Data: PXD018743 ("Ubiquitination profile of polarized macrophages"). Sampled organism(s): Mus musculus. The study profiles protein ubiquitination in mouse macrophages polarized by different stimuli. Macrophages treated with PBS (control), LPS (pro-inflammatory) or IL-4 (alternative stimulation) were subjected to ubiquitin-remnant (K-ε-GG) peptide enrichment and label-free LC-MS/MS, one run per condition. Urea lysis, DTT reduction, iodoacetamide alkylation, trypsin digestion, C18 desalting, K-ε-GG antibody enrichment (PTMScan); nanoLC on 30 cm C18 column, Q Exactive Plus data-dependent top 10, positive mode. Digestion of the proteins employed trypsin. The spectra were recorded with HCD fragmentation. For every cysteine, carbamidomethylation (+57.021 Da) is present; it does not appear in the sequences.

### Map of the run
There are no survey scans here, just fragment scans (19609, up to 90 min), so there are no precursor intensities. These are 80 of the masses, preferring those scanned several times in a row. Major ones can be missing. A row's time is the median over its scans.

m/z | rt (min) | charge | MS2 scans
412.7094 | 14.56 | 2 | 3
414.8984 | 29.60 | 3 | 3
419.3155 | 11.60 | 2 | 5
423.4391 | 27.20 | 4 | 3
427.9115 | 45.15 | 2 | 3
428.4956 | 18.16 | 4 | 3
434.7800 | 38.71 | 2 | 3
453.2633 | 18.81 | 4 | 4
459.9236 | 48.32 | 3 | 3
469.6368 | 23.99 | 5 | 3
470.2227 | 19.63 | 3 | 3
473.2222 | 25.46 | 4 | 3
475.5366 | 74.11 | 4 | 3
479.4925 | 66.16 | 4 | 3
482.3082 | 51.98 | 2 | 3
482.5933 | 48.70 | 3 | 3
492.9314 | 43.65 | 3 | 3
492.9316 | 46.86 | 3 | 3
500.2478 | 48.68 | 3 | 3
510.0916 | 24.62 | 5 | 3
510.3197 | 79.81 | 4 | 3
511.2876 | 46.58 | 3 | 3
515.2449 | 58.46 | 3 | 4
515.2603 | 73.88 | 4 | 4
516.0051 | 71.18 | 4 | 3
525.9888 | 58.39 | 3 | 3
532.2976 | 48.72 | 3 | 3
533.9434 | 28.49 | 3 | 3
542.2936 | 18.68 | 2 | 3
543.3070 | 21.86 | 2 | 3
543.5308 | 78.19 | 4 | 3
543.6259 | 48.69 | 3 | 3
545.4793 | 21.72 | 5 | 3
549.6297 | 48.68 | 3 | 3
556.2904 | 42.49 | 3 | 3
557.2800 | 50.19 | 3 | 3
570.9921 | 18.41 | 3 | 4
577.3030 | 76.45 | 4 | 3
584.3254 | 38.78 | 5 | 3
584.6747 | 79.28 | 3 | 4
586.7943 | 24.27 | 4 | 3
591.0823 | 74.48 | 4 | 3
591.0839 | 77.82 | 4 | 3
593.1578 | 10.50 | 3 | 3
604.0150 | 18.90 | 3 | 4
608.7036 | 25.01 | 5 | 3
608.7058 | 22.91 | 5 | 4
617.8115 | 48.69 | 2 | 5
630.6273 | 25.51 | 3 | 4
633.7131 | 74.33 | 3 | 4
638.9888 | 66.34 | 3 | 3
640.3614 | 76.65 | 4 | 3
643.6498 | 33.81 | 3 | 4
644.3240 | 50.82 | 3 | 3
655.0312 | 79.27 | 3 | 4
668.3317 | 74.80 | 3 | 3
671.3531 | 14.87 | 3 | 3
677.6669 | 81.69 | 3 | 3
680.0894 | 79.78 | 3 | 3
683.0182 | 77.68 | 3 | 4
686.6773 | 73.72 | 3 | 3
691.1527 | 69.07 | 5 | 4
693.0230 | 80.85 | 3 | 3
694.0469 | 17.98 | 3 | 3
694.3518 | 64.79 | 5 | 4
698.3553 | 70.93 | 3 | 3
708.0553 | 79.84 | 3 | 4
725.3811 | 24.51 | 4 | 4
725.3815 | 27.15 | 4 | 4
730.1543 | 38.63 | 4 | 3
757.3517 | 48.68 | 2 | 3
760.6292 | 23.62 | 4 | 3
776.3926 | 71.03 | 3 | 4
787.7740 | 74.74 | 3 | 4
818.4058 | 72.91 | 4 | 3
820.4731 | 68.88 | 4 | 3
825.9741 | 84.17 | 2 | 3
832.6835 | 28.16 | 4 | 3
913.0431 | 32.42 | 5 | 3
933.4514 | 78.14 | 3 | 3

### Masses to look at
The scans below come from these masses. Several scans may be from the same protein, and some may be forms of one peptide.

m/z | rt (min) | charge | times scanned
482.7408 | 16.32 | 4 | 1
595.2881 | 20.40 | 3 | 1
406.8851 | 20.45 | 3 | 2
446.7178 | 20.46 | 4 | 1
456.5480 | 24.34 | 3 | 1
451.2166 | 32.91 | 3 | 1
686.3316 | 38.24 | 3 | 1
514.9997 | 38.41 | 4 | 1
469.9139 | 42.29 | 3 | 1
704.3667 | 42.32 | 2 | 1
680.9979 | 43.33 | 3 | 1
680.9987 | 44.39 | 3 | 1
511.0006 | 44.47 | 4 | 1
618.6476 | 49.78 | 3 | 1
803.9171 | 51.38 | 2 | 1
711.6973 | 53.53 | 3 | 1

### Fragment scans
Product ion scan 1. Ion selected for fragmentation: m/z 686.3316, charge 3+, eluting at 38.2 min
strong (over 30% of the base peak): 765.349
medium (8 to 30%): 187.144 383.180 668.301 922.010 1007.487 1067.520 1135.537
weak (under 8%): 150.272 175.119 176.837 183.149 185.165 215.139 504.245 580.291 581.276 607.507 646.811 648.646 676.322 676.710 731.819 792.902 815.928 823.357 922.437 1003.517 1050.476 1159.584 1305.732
Candidates, best first: {"KVEGFDM(ox)VQK(gg)PSNYER": "secure"}
Assigned peaks: 175.12 [y1], 383.18 [y6++], 504.25 [y7++], 581.28 [y4], 646.81 [b10++], 668.30 [y5], 676.32 [b6], 765.35 [y6], 823.36 [b7], 922.44 [b8], 1007.49 [y7], 1050.48 [b9], 1135.54 [y8]

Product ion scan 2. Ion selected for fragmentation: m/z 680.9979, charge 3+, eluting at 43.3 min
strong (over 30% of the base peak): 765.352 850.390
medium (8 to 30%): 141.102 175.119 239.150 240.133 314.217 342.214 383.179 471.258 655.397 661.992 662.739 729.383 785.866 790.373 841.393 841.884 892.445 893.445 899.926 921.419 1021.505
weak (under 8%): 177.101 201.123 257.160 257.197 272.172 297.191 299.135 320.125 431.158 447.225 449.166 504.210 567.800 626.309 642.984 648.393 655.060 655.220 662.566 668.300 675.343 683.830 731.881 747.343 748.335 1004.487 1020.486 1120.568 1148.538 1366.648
Relative to scan 1, this peptide measures about 16.00 Da lighter. Shared peaks include that scan's y1, y5, y6 and y6++.
Candidates, best first: {"K(gg)VEGFDMVQKPSNYER": "secure"}
Assigned peaks: 175.12 [y1], 257.16 [internal QK], 299.14 [internal PSN], 314.22 [a2], 320.13 [internal GFD], 342.21 [b2], 383.18 [y6++], 447.23 [y7++], 449.17 [internal EGFD], 471.26 [b3], 626.31 [y10++], 668.30 [y5], 675.34 [b5], 683.83 [y11++], 747.34 [y6-H2O], 748.34 [y6-NH3], 765.35 [y6], 785.87 [y13++], 790.37 [b6], 841.39 [y14-H2O++], 841.88 [y14-NH3++], 850.39 [y14++], 893.45 [y7], 899.93 [y15++], 921.42 [b7], 1004.49 [y8-NH3], 1020.49 [b8], 1021.51 [y8], 1120.57 [y9], 1148.54 [b9], 1366.65 [y11]

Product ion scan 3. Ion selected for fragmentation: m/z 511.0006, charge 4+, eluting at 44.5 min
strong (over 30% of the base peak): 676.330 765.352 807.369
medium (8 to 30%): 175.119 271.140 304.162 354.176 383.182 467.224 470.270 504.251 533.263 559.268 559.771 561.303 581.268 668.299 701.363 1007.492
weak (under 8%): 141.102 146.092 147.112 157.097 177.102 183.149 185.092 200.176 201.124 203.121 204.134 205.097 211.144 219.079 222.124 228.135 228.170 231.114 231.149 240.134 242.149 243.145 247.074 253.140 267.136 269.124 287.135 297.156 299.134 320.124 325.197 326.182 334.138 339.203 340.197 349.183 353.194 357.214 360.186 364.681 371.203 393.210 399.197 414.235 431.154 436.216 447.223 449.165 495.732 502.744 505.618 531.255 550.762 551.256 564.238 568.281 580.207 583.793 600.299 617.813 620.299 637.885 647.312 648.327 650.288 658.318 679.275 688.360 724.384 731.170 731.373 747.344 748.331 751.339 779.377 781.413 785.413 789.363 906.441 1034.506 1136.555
Same neutral mass as scan 2, at another charge. A modification may sit on another residue here, which would move the fragments between the two sites. Recurring here: that scan's y1, y5, y6 and y6++.
Candidates, best first: {"KVEGFDMVQK(gg)PSNYER": "secure"}
Assigned peaks: 157.10 [internal PS-CO], 175.12 [y1], 177.10 [internal GF-CO], 185.09 [internal PS], 200.18 [a2], 203.12 [internal MV-CO], 205.10 [internal GF], 211.14 [b2-NH3], 219.08 [internal DM-CO], 228.14 [internal VQ], 228.17 [b2], 231.11 [internal MV], 247.07 [internal DM], 287.14 [y2-NH3], 299.13 [internal PSN], 304.16 [y2], 320.12 [internal GFD], 334.14 [internal EGF], 339.20 [b3-H2O], 340.20 [internal K(gg)P], 357.21 [b3], 371.20 [internal QK(gg)], 383.18 [y6++], 414.24 [b4], 449.17 [internal EGFD], 467.22 [y3], 470.27 [internal VQK(gg)], 495.73 [y7-NH3++], 504.25 [y7++], 559.27 [y8-H2O++], 559.77 [y8-NH3++], 561.30 [b5], 564.24 [y4-NH3], 568.28 [y8++], 581.27 [y4], 617.81 [y9++], 650.29 [y5-H2O], 658.32 [b6-H2O], 668.30 [y5], 676.33 [b6], 747.34 [y6-H2O], 748.33 [y6-NH3], 765.35 [y6], 779.38 [b13-NH3++], 789.36 [b7-H2O], 807.37 [b7], 906.44 [b8], 1007.49 [y7], 1034.51 [b9]

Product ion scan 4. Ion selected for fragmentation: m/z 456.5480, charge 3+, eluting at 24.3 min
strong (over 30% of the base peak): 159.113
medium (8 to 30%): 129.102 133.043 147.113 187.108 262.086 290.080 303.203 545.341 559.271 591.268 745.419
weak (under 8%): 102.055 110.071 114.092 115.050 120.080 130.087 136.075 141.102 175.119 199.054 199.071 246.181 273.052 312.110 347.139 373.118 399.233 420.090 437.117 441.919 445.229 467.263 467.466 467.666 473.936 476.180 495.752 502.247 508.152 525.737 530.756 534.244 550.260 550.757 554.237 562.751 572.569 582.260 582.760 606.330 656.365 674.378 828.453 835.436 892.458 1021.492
Candidates, best first: {"SVCEM(ox)AEK(gg)GVK": "secure"}
Assigned peaks: 102.06 [E immonium], 129.10 [y1-H2O], 130.09 [y1-NH3], 133.04 [C(cam) immonium], 147.11 [y1], 159.11 [a2], 187.11 [b2], 246.18 [y2], 262.09 [internal CE-CO], 290.08 [internal CE], 303.20 [y3], 347.14 [b3], 399.23 [internal K(gg)GV], 437.12 [internal CEM(ox)], 476.18 [b4], 502.25 [y8-H2O++], 508.15 [internal CEM(ox)A], 545.34 [y4], 559.27 [y9-CH4SO++], 582.26 [y9-H2O++], 582.76 [y9-NH3++], 591.27 [y9++], 674.38 [y5], 745.42 [y6], 828.45 [y7-CH4SO], 892.46 [y7], 1021.49 [y8]

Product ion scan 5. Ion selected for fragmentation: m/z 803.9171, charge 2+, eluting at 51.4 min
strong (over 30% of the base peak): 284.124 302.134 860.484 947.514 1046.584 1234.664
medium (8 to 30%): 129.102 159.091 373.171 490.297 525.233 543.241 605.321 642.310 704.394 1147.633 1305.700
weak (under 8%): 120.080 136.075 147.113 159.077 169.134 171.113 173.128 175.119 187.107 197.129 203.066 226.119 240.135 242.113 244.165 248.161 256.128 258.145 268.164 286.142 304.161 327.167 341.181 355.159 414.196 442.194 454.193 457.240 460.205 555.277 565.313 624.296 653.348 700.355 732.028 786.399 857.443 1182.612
Candidates, best first: {"DSVASTVSGVVDK(gg)TK": "secure"}
Assigned peaks: 129.10 [y1-H2O], 147.11 [y1], 159.08 [internal AS], 171.11 [internal VA], 187.11 [internal SV], 203.07 [b2], 240.14 [internal SVA-H2O], 248.16 [y2], 258.15 [internal SVA], 284.12 [b3-H2O], 302.13 [b3], 355.16 [b4-H2O], 373.17 [b4], 442.19 [b5-H2O], 457.24 [internal VDK(gg)], 460.21 [b5], 490.30 [y3], 543.24 [b6-H2O], 565.31 [y10-H2O++], 605.32 [y4], 642.31 [b7-H2O], 653.35 [y12++], 704.39 [y5], 860.48 [y7], 947.51 [y8], 1046.58 [y9], 1147.63 [y10], 1234.66 [y11], 1305.70 [y12]

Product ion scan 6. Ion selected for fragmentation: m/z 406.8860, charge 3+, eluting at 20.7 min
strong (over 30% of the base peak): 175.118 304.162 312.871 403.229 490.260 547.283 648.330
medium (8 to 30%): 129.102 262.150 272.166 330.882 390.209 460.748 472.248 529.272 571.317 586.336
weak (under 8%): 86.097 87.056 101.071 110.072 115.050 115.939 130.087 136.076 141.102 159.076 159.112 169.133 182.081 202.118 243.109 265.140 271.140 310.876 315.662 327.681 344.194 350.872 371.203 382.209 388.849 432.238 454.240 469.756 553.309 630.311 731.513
Candidates, best first: {"TK(gg)GAVTGSVER": "secure"}
Assigned peaks: 159.08 [internal TG], 175.12 [y1], 202.12 [y3++], 265.14 [y5-H2O++], 304.16 [y2], 315.66 [y6-H2O++], 327.68 [b6-H2O++], 344.19 [b2], 371.20 [internal K(gg)GA], 403.23 [y3], 454.24 [b4-H2O], 472.25 [b4], 490.26 [y4], 529.27 [y5-H2O], 547.28 [y5], 553.31 [b5-H2O], 571.32 [b5], 648.33 [y6]

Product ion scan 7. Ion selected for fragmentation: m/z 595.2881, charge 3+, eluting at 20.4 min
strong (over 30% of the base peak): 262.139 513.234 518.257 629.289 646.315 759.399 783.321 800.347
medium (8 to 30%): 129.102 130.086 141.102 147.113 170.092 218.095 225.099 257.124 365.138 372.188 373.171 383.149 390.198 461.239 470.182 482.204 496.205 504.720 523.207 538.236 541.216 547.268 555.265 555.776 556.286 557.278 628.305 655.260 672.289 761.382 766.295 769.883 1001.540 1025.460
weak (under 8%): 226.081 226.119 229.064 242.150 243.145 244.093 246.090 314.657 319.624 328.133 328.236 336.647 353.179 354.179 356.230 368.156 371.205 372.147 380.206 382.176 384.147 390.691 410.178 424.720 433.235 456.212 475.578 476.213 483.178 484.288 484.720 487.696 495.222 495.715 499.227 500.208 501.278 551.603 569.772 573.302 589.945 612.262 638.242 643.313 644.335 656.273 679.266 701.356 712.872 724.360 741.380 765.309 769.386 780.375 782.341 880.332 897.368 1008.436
Candidates, best first: {"NMHSANQK(gg)IQGAQDK": "secure"}
Assigned peaks: 129.10 [y1-H2O], 130.09 [y1-NH3], 147.11 [y1], 218.10 [a2], 225.10 [internal HS], 229.06 [b2-NH3], 242.15 [internal IQ], 244.09 [internal QD], 246.09 [b2], 257.12 [internal QGA], 262.14 [y2], 314.66 [y6-H2O++], 319.62 [b6-NH3++], 328.13 [b6++], 328.24 [internal K(gg)I-CO], 356.23 [internal K(gg)I], 365.14 [b3-H2O], 371.21 [internal QK(gg)], 372.19 [y3-H2O], 373.17 [y3-NH3], 380.21 [y7++], 383.15 [b3], 390.20 [y3], 410.18 [internal HSAN], 461.24 [y4], 470.18 [b4], 484.29 [internal QK(gg)I], 501.28 [y8++], 504.72 [b8-NH3++], 513.23 [b8++], 518.26 [y5], 523.21 [b5-H2O], 541.22 [b5], 556.29 [internal ANQK(gg)], 557.28 [y14+++], 569.77 [b9++], 628.31 [y6-H2O], 629.29 [y6-NH3], 638.24 [b6-NH3], 646.32 [y6], 655.26 [b6], 701.36 [y12++], 741.38 [y7-H2O], 759.40 [y7], 761.38 [y13-NH3++], 765.31 [b7-H2O], 766.30 [b7-NH3], 769.88 [y13++], 783.32 [b7], 1001.54 [y8], 1008.44 [b8-NH3], 1025.46 [b8]

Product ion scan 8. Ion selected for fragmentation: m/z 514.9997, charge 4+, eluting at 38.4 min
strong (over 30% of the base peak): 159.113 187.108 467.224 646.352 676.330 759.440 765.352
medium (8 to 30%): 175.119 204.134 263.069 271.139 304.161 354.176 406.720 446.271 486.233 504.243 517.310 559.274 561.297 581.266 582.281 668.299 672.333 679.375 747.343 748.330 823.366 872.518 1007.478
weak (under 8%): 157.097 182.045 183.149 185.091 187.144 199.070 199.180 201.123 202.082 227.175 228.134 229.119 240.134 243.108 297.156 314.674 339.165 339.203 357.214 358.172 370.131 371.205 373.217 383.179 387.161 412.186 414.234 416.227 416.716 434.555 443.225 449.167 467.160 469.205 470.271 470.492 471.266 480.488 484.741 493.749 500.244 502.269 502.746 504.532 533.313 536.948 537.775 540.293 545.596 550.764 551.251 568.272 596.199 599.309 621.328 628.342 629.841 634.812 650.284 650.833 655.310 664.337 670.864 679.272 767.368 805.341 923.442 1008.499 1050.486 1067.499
The same neutral mass as scan 1, at another charge and at about the same time. Recurring here: scan 1's b7, b9, y1, y4, y5, y6, y6++ and y7++.
Candidates, best first: {"KVEGFDM(ox)VQK(gg)PSNYER": "secure"}
Assigned peaks: 175.12 [y1], 304.16 [y2], 339.20 [b3-H2O], 357.21 [b3], 383.18 [y6++], 412.19 [b7++], 414.23 [b4], 449.17 [internal EGFD], 467.16 [internal GFDM(ox)], 467.22 [y3], 470.27 [internal VQK(gg)], 504.24 [y7++], 559.27 [y8-H2O++], 561.30 [b5], 568.27 [y8++], 581.27 [y4], 650.28 [y5-H2O], 668.30 [y5], 676.33 [b6], 747.34 [y6-H2O], 748.33 [y6-NH3], 765.35 [y6], 823.37 [b7], 1050.49 [b9]

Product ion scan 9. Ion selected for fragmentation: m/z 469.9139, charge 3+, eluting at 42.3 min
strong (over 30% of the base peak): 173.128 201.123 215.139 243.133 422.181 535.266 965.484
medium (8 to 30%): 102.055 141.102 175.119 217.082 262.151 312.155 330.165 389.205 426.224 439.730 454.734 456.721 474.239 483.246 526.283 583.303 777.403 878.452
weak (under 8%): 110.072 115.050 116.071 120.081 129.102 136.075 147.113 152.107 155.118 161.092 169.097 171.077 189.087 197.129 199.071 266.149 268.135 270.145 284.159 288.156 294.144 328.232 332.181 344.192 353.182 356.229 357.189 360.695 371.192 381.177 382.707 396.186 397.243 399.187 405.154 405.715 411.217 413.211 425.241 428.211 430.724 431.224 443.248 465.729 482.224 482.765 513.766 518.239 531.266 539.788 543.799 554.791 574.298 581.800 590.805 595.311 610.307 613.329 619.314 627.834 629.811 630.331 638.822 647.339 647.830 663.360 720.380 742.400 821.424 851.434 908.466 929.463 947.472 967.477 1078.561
Candidates, best first: {"LESLSTK(gg)LCSR": "secure"}
Assigned peaks: 102.06 [E immonium], 161.09 [internal ST-CO], 171.08 [internal ST-H2O], 173.13 [internal SL-CO], 175.12 [y1], 189.09 [internal ST], 199.07 [internal ES-H2O], 201.12 [internal SL], 215.14 [a2], 217.08 [internal ES], 243.13 [b2], 262.15 [y2], 268.14 [y4++], 270.15 [internal SLS-H2O], 288.16 [internal SLS], 312.16 [b3-H2O], 328.23 [internal K(gg)L-CO], 330.17 [b3], 344.19 [internal TK(gg)], 356.23 [internal K(gg)L], 389.21 [y5++], 405.15 [y3-NH3], 413.21 [internal STK(gg)-H2O], 422.18 [y3], 425.24 [b4-H2O], 430.72 [y6-H2O++], 431.22 [internal STK(gg)], 439.73 [y6++], 443.25 [b4], 474.24 [y7-H2O++], 483.25 [y7++], 518.24 [y4-NH3], 535.27 [y4], 539.79 [y8++], 574.30 [y9-H2O++], 583.30 [y9++], 638.82 [y10-H2O++], 647.83 [y10++], 777.40 [y5], 878.45 [y6], 947.47 [y7-H2O], 965.48 [y7], 1078.56 [y8]

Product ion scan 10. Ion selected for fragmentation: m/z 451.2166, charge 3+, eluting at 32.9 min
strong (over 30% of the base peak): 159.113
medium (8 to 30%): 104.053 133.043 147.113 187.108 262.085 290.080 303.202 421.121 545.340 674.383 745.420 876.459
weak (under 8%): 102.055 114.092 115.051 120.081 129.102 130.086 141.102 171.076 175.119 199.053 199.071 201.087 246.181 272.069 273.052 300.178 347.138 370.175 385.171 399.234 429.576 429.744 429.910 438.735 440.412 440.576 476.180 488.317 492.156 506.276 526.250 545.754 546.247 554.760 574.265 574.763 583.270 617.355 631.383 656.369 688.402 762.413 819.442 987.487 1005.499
Compared with scan 4, the neutral mass is about 15.99 Da lighter. Shared peaks include scan 4's b3, b4, y1, y2, y3, y4, y5 and y6. Shifted by that mass, divided by the ion's charge: that scan's y7 to 876.46, y8 to 1005.50, y9++ to 583.27.
Candidates, best first: {"SVCEMAEK(gg)GVK": "secure"}
Assigned peaks: 102.06 [E immonium], 104.05 [M immonium], 129.10 [y1-H2O], 130.09 [y1-NH3], 133.04 [C(cam) immonium], 147.11 [y1], 159.11 [a2], 187.11 [b2], 201.09 [internal AE], 246.18 [y2], 262.09 [internal CE-CO], 272.07 [internal CE-H2O], 290.08 [internal CE], 303.20 [y3], 347.14 [b3], 399.23 [internal K(gg)GV], 421.12 [internal CEM], 438.74 [y7++], 476.18 [b4], 492.16 [internal CEMA], 545.34 [y4], 574.27 [y9-H2O++], 574.76 [y9-NH3++], 583.27 [y9++], 656.37 [y5-H2O], 674.38 [y5], 745.42 [y6], 876.46 [y7], 987.49 [y8-H2O], 1005.50 [y8]

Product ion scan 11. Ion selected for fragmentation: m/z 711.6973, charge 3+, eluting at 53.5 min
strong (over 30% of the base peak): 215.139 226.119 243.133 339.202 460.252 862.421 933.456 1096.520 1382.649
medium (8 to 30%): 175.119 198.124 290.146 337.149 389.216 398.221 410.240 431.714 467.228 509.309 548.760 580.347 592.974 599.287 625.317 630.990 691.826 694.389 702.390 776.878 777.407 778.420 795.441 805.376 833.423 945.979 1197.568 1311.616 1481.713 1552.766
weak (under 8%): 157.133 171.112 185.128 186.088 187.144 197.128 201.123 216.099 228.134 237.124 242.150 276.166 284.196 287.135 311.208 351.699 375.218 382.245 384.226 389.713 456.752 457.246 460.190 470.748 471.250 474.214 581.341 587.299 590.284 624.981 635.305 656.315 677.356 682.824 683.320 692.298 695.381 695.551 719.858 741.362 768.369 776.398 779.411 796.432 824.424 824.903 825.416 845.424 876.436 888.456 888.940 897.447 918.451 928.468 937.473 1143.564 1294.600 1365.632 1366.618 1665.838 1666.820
Candidates, best first: {"LEPQIAVANTYACK(gg)GLDR": "secure"}
Assigned peaks: 157.13 [internal IA-CO], 171.11 [internal AV], 175.12 [y1], 185.13 [internal IA], 186.09 [internal AN], 198.12 [internal PQ-CO], 215.14 [a2], 216.10 [internal NT], 226.12 [internal PQ], 242.15 [internal QI], 243.13 [b2], 284.20 [internal IAV], 287.14 [internal ANT], 290.15 [y2], 339.20 [internal PQI], 351.70 [y5++], 410.24 [internal PQIA], 431.71 [y6++], 460.25 [y4], 467.23 [y7++], 474.21 [internal ACK(gg)], 509.31 [internal PQIAV], 548.76 [y8++], 580.35 [internal PQIAVA], 590.28 [y9-H2O++], 599.29 [y9++], 630.99 [y16+++], 656.32 [y10++], 682.82 [y11-H2O++], 683.32 [y11-NH3++], 691.83 [y11++], 702.39 [y5], 741.36 [y12++], 768.37 [y13-NH3++], 776.88 [y13++], 824.42 [y14-H2O++], 824.90 [y14-NH3++], 833.42 [y14++], 862.42 [y6], 888.94 [y15-NH3++], 897.45 [y15++], 933.46 [y7], 937.47 [y16-NH3++], 945.98 [y16++], 1096.52 [y8], 1197.57 [y9], 1311.62 [y10], 1365.63 [y11-NH3], 1382.65 [y11], 1481.71 [y12], 1552.77 [y13], 1665.84 [y14]

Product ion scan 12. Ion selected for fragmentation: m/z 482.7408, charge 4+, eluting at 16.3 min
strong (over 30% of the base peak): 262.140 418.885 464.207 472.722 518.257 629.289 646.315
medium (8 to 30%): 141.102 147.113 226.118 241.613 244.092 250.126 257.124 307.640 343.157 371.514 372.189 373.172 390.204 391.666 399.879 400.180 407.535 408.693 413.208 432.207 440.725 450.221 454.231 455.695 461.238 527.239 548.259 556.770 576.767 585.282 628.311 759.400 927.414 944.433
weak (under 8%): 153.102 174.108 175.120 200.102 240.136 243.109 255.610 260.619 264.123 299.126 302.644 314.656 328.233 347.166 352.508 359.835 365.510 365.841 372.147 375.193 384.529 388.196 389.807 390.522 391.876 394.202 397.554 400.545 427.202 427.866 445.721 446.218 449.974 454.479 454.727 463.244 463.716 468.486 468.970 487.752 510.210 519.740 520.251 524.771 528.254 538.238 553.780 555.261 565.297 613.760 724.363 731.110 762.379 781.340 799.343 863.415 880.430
Against scan 7, this peptide measures about 144.09 Da heavier. Shared peaks include scan 7's y1, y2, y3, y4, y5, y6 and y7. Moved by the same mass, divided by the ion's charge: scan 7's b3 to 527.24 (b4 here), b6 to 799.34 (b7 here), b6++ to 400.18 (b7++ here), b7 to 927.41 (b8 here), b8++ to 585.28 (b9++ here).
Candidates, best first: {"KNM(ox)HSANQK(gg)IQGAQDK": "secure"}
Assigned peaks: 147.11 [y1], 200.10 [internal AQ], 226.12 [b2-NH3], 243.11 [internal NQ], 244.09 [internal QD], 255.61 [b4-NH3++], 257.12 [internal QGA], 262.14 [y2], 264.12 [b4++], 299.13 [b5-NH3++], 307.64 [b5++], 314.66 [y6-H2O++], 343.16 [b6++], 372.19 [y3-H2O], 373.17 [y3-NH3], 390.20 [y3], 390.52 [b9+++], 391.67 [b7-NH3++], 400.18 [b7++], 455.70 [b8-NH3++], 461.24 [y4], 463.24 [b4-CH4SO], 464.21 [b8++], 510.21 [b4-NH3], 518.26 [y5], 527.24 [b4], 565.30 [y9++], 576.77 [b9-NH3++], 585.28 [b9++], 628.31 [y6-H2O], 629.29 [y6-NH3], 646.32 [y6], 759.40 [y7], 781.34 [b7-H2O], 799.34 [b7], 863.42 [b8-CH4SO], 927.41 [b8]

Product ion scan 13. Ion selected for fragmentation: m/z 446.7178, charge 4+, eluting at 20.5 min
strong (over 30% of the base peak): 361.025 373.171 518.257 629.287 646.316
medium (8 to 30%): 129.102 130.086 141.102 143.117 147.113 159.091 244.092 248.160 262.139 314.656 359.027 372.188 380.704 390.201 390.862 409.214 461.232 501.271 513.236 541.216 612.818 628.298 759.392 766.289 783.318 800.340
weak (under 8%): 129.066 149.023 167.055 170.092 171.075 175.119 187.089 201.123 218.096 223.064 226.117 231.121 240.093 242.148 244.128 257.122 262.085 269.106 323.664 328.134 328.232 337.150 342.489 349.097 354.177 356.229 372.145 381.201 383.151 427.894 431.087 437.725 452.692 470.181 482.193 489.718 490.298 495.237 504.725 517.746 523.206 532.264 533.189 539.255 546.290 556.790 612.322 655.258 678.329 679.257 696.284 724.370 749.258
The same neutral mass as scan 7, in a different charge state and at about the same time. Shared peaks include that scan's y1, y2, y3, y4, y5, y6, y7 and y8++.
Candidates, best first: {"NMHSANQK(gg)IQGAQDK": "secure"}
Assigned peaks: 129.07 [internal GA], 129.10 [y1-H2O], 130.09 [y1-NH3], 147.11 [y1], 187.09 [y3-NH3++], 218.10 [a2], 231.12 [y4++], 242.15 [internal IQ], 244.09 [internal QD], 244.13 [y2-H2O], 257.12 [internal QGA], 262.14 [y2], 269.11 [internal MH], 314.66 [y6-H2O++], 323.66 [y6++], 328.13 [b6++], 328.23 [internal K(gg)I-CO], 342.49 [b8+++], 356.23 [internal K(gg)I], 372.19 [y3-H2O], 373.17 [y3-NH3], 383.15 [b3], 390.20 [y3], 461.23 [y4], 470.18 [b4], 501.27 [y8++], 504.73 [b8-NH3++], 513.24 [b8++], 518.26 [y5], 523.21 [b5-H2O], 541.22 [b5], 556.79 [y9-NH3++], 628.30 [y6-H2O], 629.29 [y6-NH3], 646.32 [y6], 655.26 [b6], 759.39 [y7], 766.29 [b7-NH3], 783.32 [b7]

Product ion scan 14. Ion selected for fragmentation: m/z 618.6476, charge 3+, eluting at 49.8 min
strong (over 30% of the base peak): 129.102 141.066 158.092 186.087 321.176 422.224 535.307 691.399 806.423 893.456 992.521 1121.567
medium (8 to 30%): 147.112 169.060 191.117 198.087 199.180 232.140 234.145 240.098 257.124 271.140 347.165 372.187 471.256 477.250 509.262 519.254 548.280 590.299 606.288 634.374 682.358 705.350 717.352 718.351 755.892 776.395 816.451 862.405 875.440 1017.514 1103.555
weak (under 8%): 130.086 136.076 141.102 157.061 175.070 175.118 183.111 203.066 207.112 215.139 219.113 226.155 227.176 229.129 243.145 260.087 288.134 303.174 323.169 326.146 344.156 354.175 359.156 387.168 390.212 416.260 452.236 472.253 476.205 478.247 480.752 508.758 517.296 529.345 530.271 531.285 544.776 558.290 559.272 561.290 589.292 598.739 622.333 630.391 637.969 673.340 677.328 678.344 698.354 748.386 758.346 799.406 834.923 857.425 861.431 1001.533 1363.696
Candidates, best first: {"NAASFK(gg)EVSDGVLTSSK": "secure"}
Assigned peaks: 129.10 [y1-H2O], 130.09 [y1-NH3], 147.11 [y1], 157.06 [internal SS-H2O], 158.09 [a2], 169.06 [b2-NH3], 175.07 [internal SS], 186.09 [b2], 203.07 [internal SD], 215.14 [internal LT], 229.13 [a3], 234.15 [y2], 240.10 [b3-NH3], 257.12 [b3], 260.09 [internal SDG], 321.18 [y3], 326.15 [b4-H2O], 344.16 [b4], 354.18 [internal K(gg)E-H2O], 359.16 [internal VSDG], 372.19 [internal K(gg)E], 390.21 [internal FK(gg)], 422.22 [y4], 471.26 [internal K(gg)EV], 517.30 [y5-H2O], 519.25 [internal FK(gg)E], 535.31 [y5], 548.28 [internal ASFK(gg)], 558.29 [internal K(gg)EVS], 561.29 [y11++], 606.29 [internal SFK(gg)E], 634.37 [y6], 682.36 [y12++], 691.40 [y7], 755.89 [y13++], 799.41 [y14++], 806.42 [y8], 834.92 [y15++], 861.43 [y16-H2O++], 862.41 [b7], 875.44 [y9-H2O], 893.46 [y9], 992.52 [y10], 1103.56 [y11-H2O], 1121.57 [y11], 1363.70 [y12]

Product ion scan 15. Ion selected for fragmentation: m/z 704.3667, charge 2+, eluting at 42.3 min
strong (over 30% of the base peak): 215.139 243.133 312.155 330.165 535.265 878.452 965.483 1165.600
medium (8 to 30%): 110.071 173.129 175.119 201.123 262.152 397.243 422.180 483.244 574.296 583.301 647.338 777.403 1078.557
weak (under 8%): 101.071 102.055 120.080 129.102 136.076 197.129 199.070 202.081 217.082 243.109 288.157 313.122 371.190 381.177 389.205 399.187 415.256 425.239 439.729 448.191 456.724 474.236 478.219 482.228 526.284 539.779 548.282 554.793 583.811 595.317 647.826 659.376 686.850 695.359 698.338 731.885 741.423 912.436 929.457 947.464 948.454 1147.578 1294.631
The same neutral mass as scan 9, in a different charge state and at about the same time. Shared peaks include that scan's y5++, y6, y6++, y7, y7++, y8, y9++ and y10++.
Candidates, best first: {"LESLSTK(gg)LCSR": "secure"}
Assigned peaks: 102.06 [E immonium], 173.13 [internal SL-CO], 175.12 [y1], 199.07 [internal ES-H2O], 201.12 [internal SL], 215.14 [a2], 217.08 [internal ES], 243.13 [b2], 262.15 [y2], 288.16 [internal SLS], 312.16 [b3-H2O], 330.17 [b3], 389.21 [y5++], 422.18 [y3], 425.24 [b4-H2O], 439.73 [y6++], 474.24 [y7-H2O++], 483.24 [y7++], 535.27 [y4], 574.30 [y9-H2O++], 583.30 [y9++], 647.83 [y10++], 695.36 [precursor-H2O++], 777.40 [y5], 878.45 [y6], 947.46 [y7-H2O], 948.45 [y7-NH3], 965.48 [y7], 1078.56 [y8], 1147.58 [y9-H2O], 1165.60 [y9], 1294.63 [y10]

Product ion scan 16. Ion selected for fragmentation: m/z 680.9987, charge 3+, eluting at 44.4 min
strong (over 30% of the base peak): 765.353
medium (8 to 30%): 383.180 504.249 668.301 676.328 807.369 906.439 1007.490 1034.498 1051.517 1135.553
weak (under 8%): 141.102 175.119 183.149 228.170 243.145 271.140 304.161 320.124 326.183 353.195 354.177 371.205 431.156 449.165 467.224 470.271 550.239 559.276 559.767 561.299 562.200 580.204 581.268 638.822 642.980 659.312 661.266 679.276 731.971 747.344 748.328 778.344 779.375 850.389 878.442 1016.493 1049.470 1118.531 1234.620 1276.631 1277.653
The same neutral mass as scan 3, in a different charge state and at about the same time. Shared peaks include that scan's y2, y3, y4, y5, y6, y6++, y7 and y7++.
Candidates, best first: {"KVEGFDMVQK(gg)PSNYER": "secure"}
Assigned peaks: 175.12 [y1], 228.17 [b2], 304.16 [y2], 320.12 [internal GFD], 371.21 [internal QK(gg)], 383.18 [y6++], 449.17 [internal EGFD], 467.22 [y3], 470.27 [internal VQK(gg)], 504.25 [y7++], 559.28 [y8-H2O++], 559.77 [y8-NH3++], 561.30 [b5], 581.27 [y4], 638.82 [b10++], 668.30 [y5], 676.33 [b6], 747.34 [y6-H2O], 748.33 [y6-NH3], 765.35 [y6], 779.38 [b13-NH3++], 807.37 [b7], 878.44 [a8], 906.44 [b8], 1007.49 [y7], 1016.49 [b9-H2O], 1034.50 [b9], 1118.53 [y8-NH3], 1135.55 [y8], 1234.62 [y9], 1276.63 [b10]

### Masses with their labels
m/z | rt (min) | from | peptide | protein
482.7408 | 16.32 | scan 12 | KNM(ox)HSANQK(gg)IQGAQDK | Plin2
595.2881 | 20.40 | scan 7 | NMHSANQK(gg)IQGAQDK | Plin2
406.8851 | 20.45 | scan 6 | TK(gg)GAVTGSVER | Plin2
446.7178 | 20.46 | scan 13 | NMHSANQK(gg)IQGAQDK | Plin2
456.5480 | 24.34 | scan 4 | SVCEM(ox)AEK(gg)GVK | Plin2
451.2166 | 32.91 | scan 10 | SVCEMAEK(gg)GVK | Plin2
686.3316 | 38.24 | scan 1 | KVEGFDM(ox)VQK(gg)PSNYER | Plin2
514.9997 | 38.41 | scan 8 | KVEGFDM(ox)VQK(gg)PSNYER | Plin2
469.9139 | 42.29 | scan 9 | LESLSTK(gg)LCSR | Plin2
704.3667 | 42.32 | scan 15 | LESLSTK(gg)LCSR | Plin2
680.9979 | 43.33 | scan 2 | K(gg)VEGFDMVQKPSNYER | Plin2
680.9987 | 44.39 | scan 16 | KVEGFDMVQK(gg)PSNYER | Plin2
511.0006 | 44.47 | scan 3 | KVEGFDMVQK(gg)PSNYER | Plin2
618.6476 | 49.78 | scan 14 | NAASFK(gg)EVSDGVLTSSK | Plin2
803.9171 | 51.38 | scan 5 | DSVASTVSGVVDK(gg)TK | Plin2
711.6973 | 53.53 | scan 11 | LEPQIAVANTYACK(gg)GLDR | Plin2

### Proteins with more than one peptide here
- Scans 1, 2, 3, 4, 5, 6, 7, 8, 9, 10, 11, 12, 13, 14, 15 and 16: 9 peptides of Perilipin-2 (Plin2, P43883). These scans cover residues 45-55, 72-89, 128-151, 202-228, 263-278 and 357-373 of its 425 residues.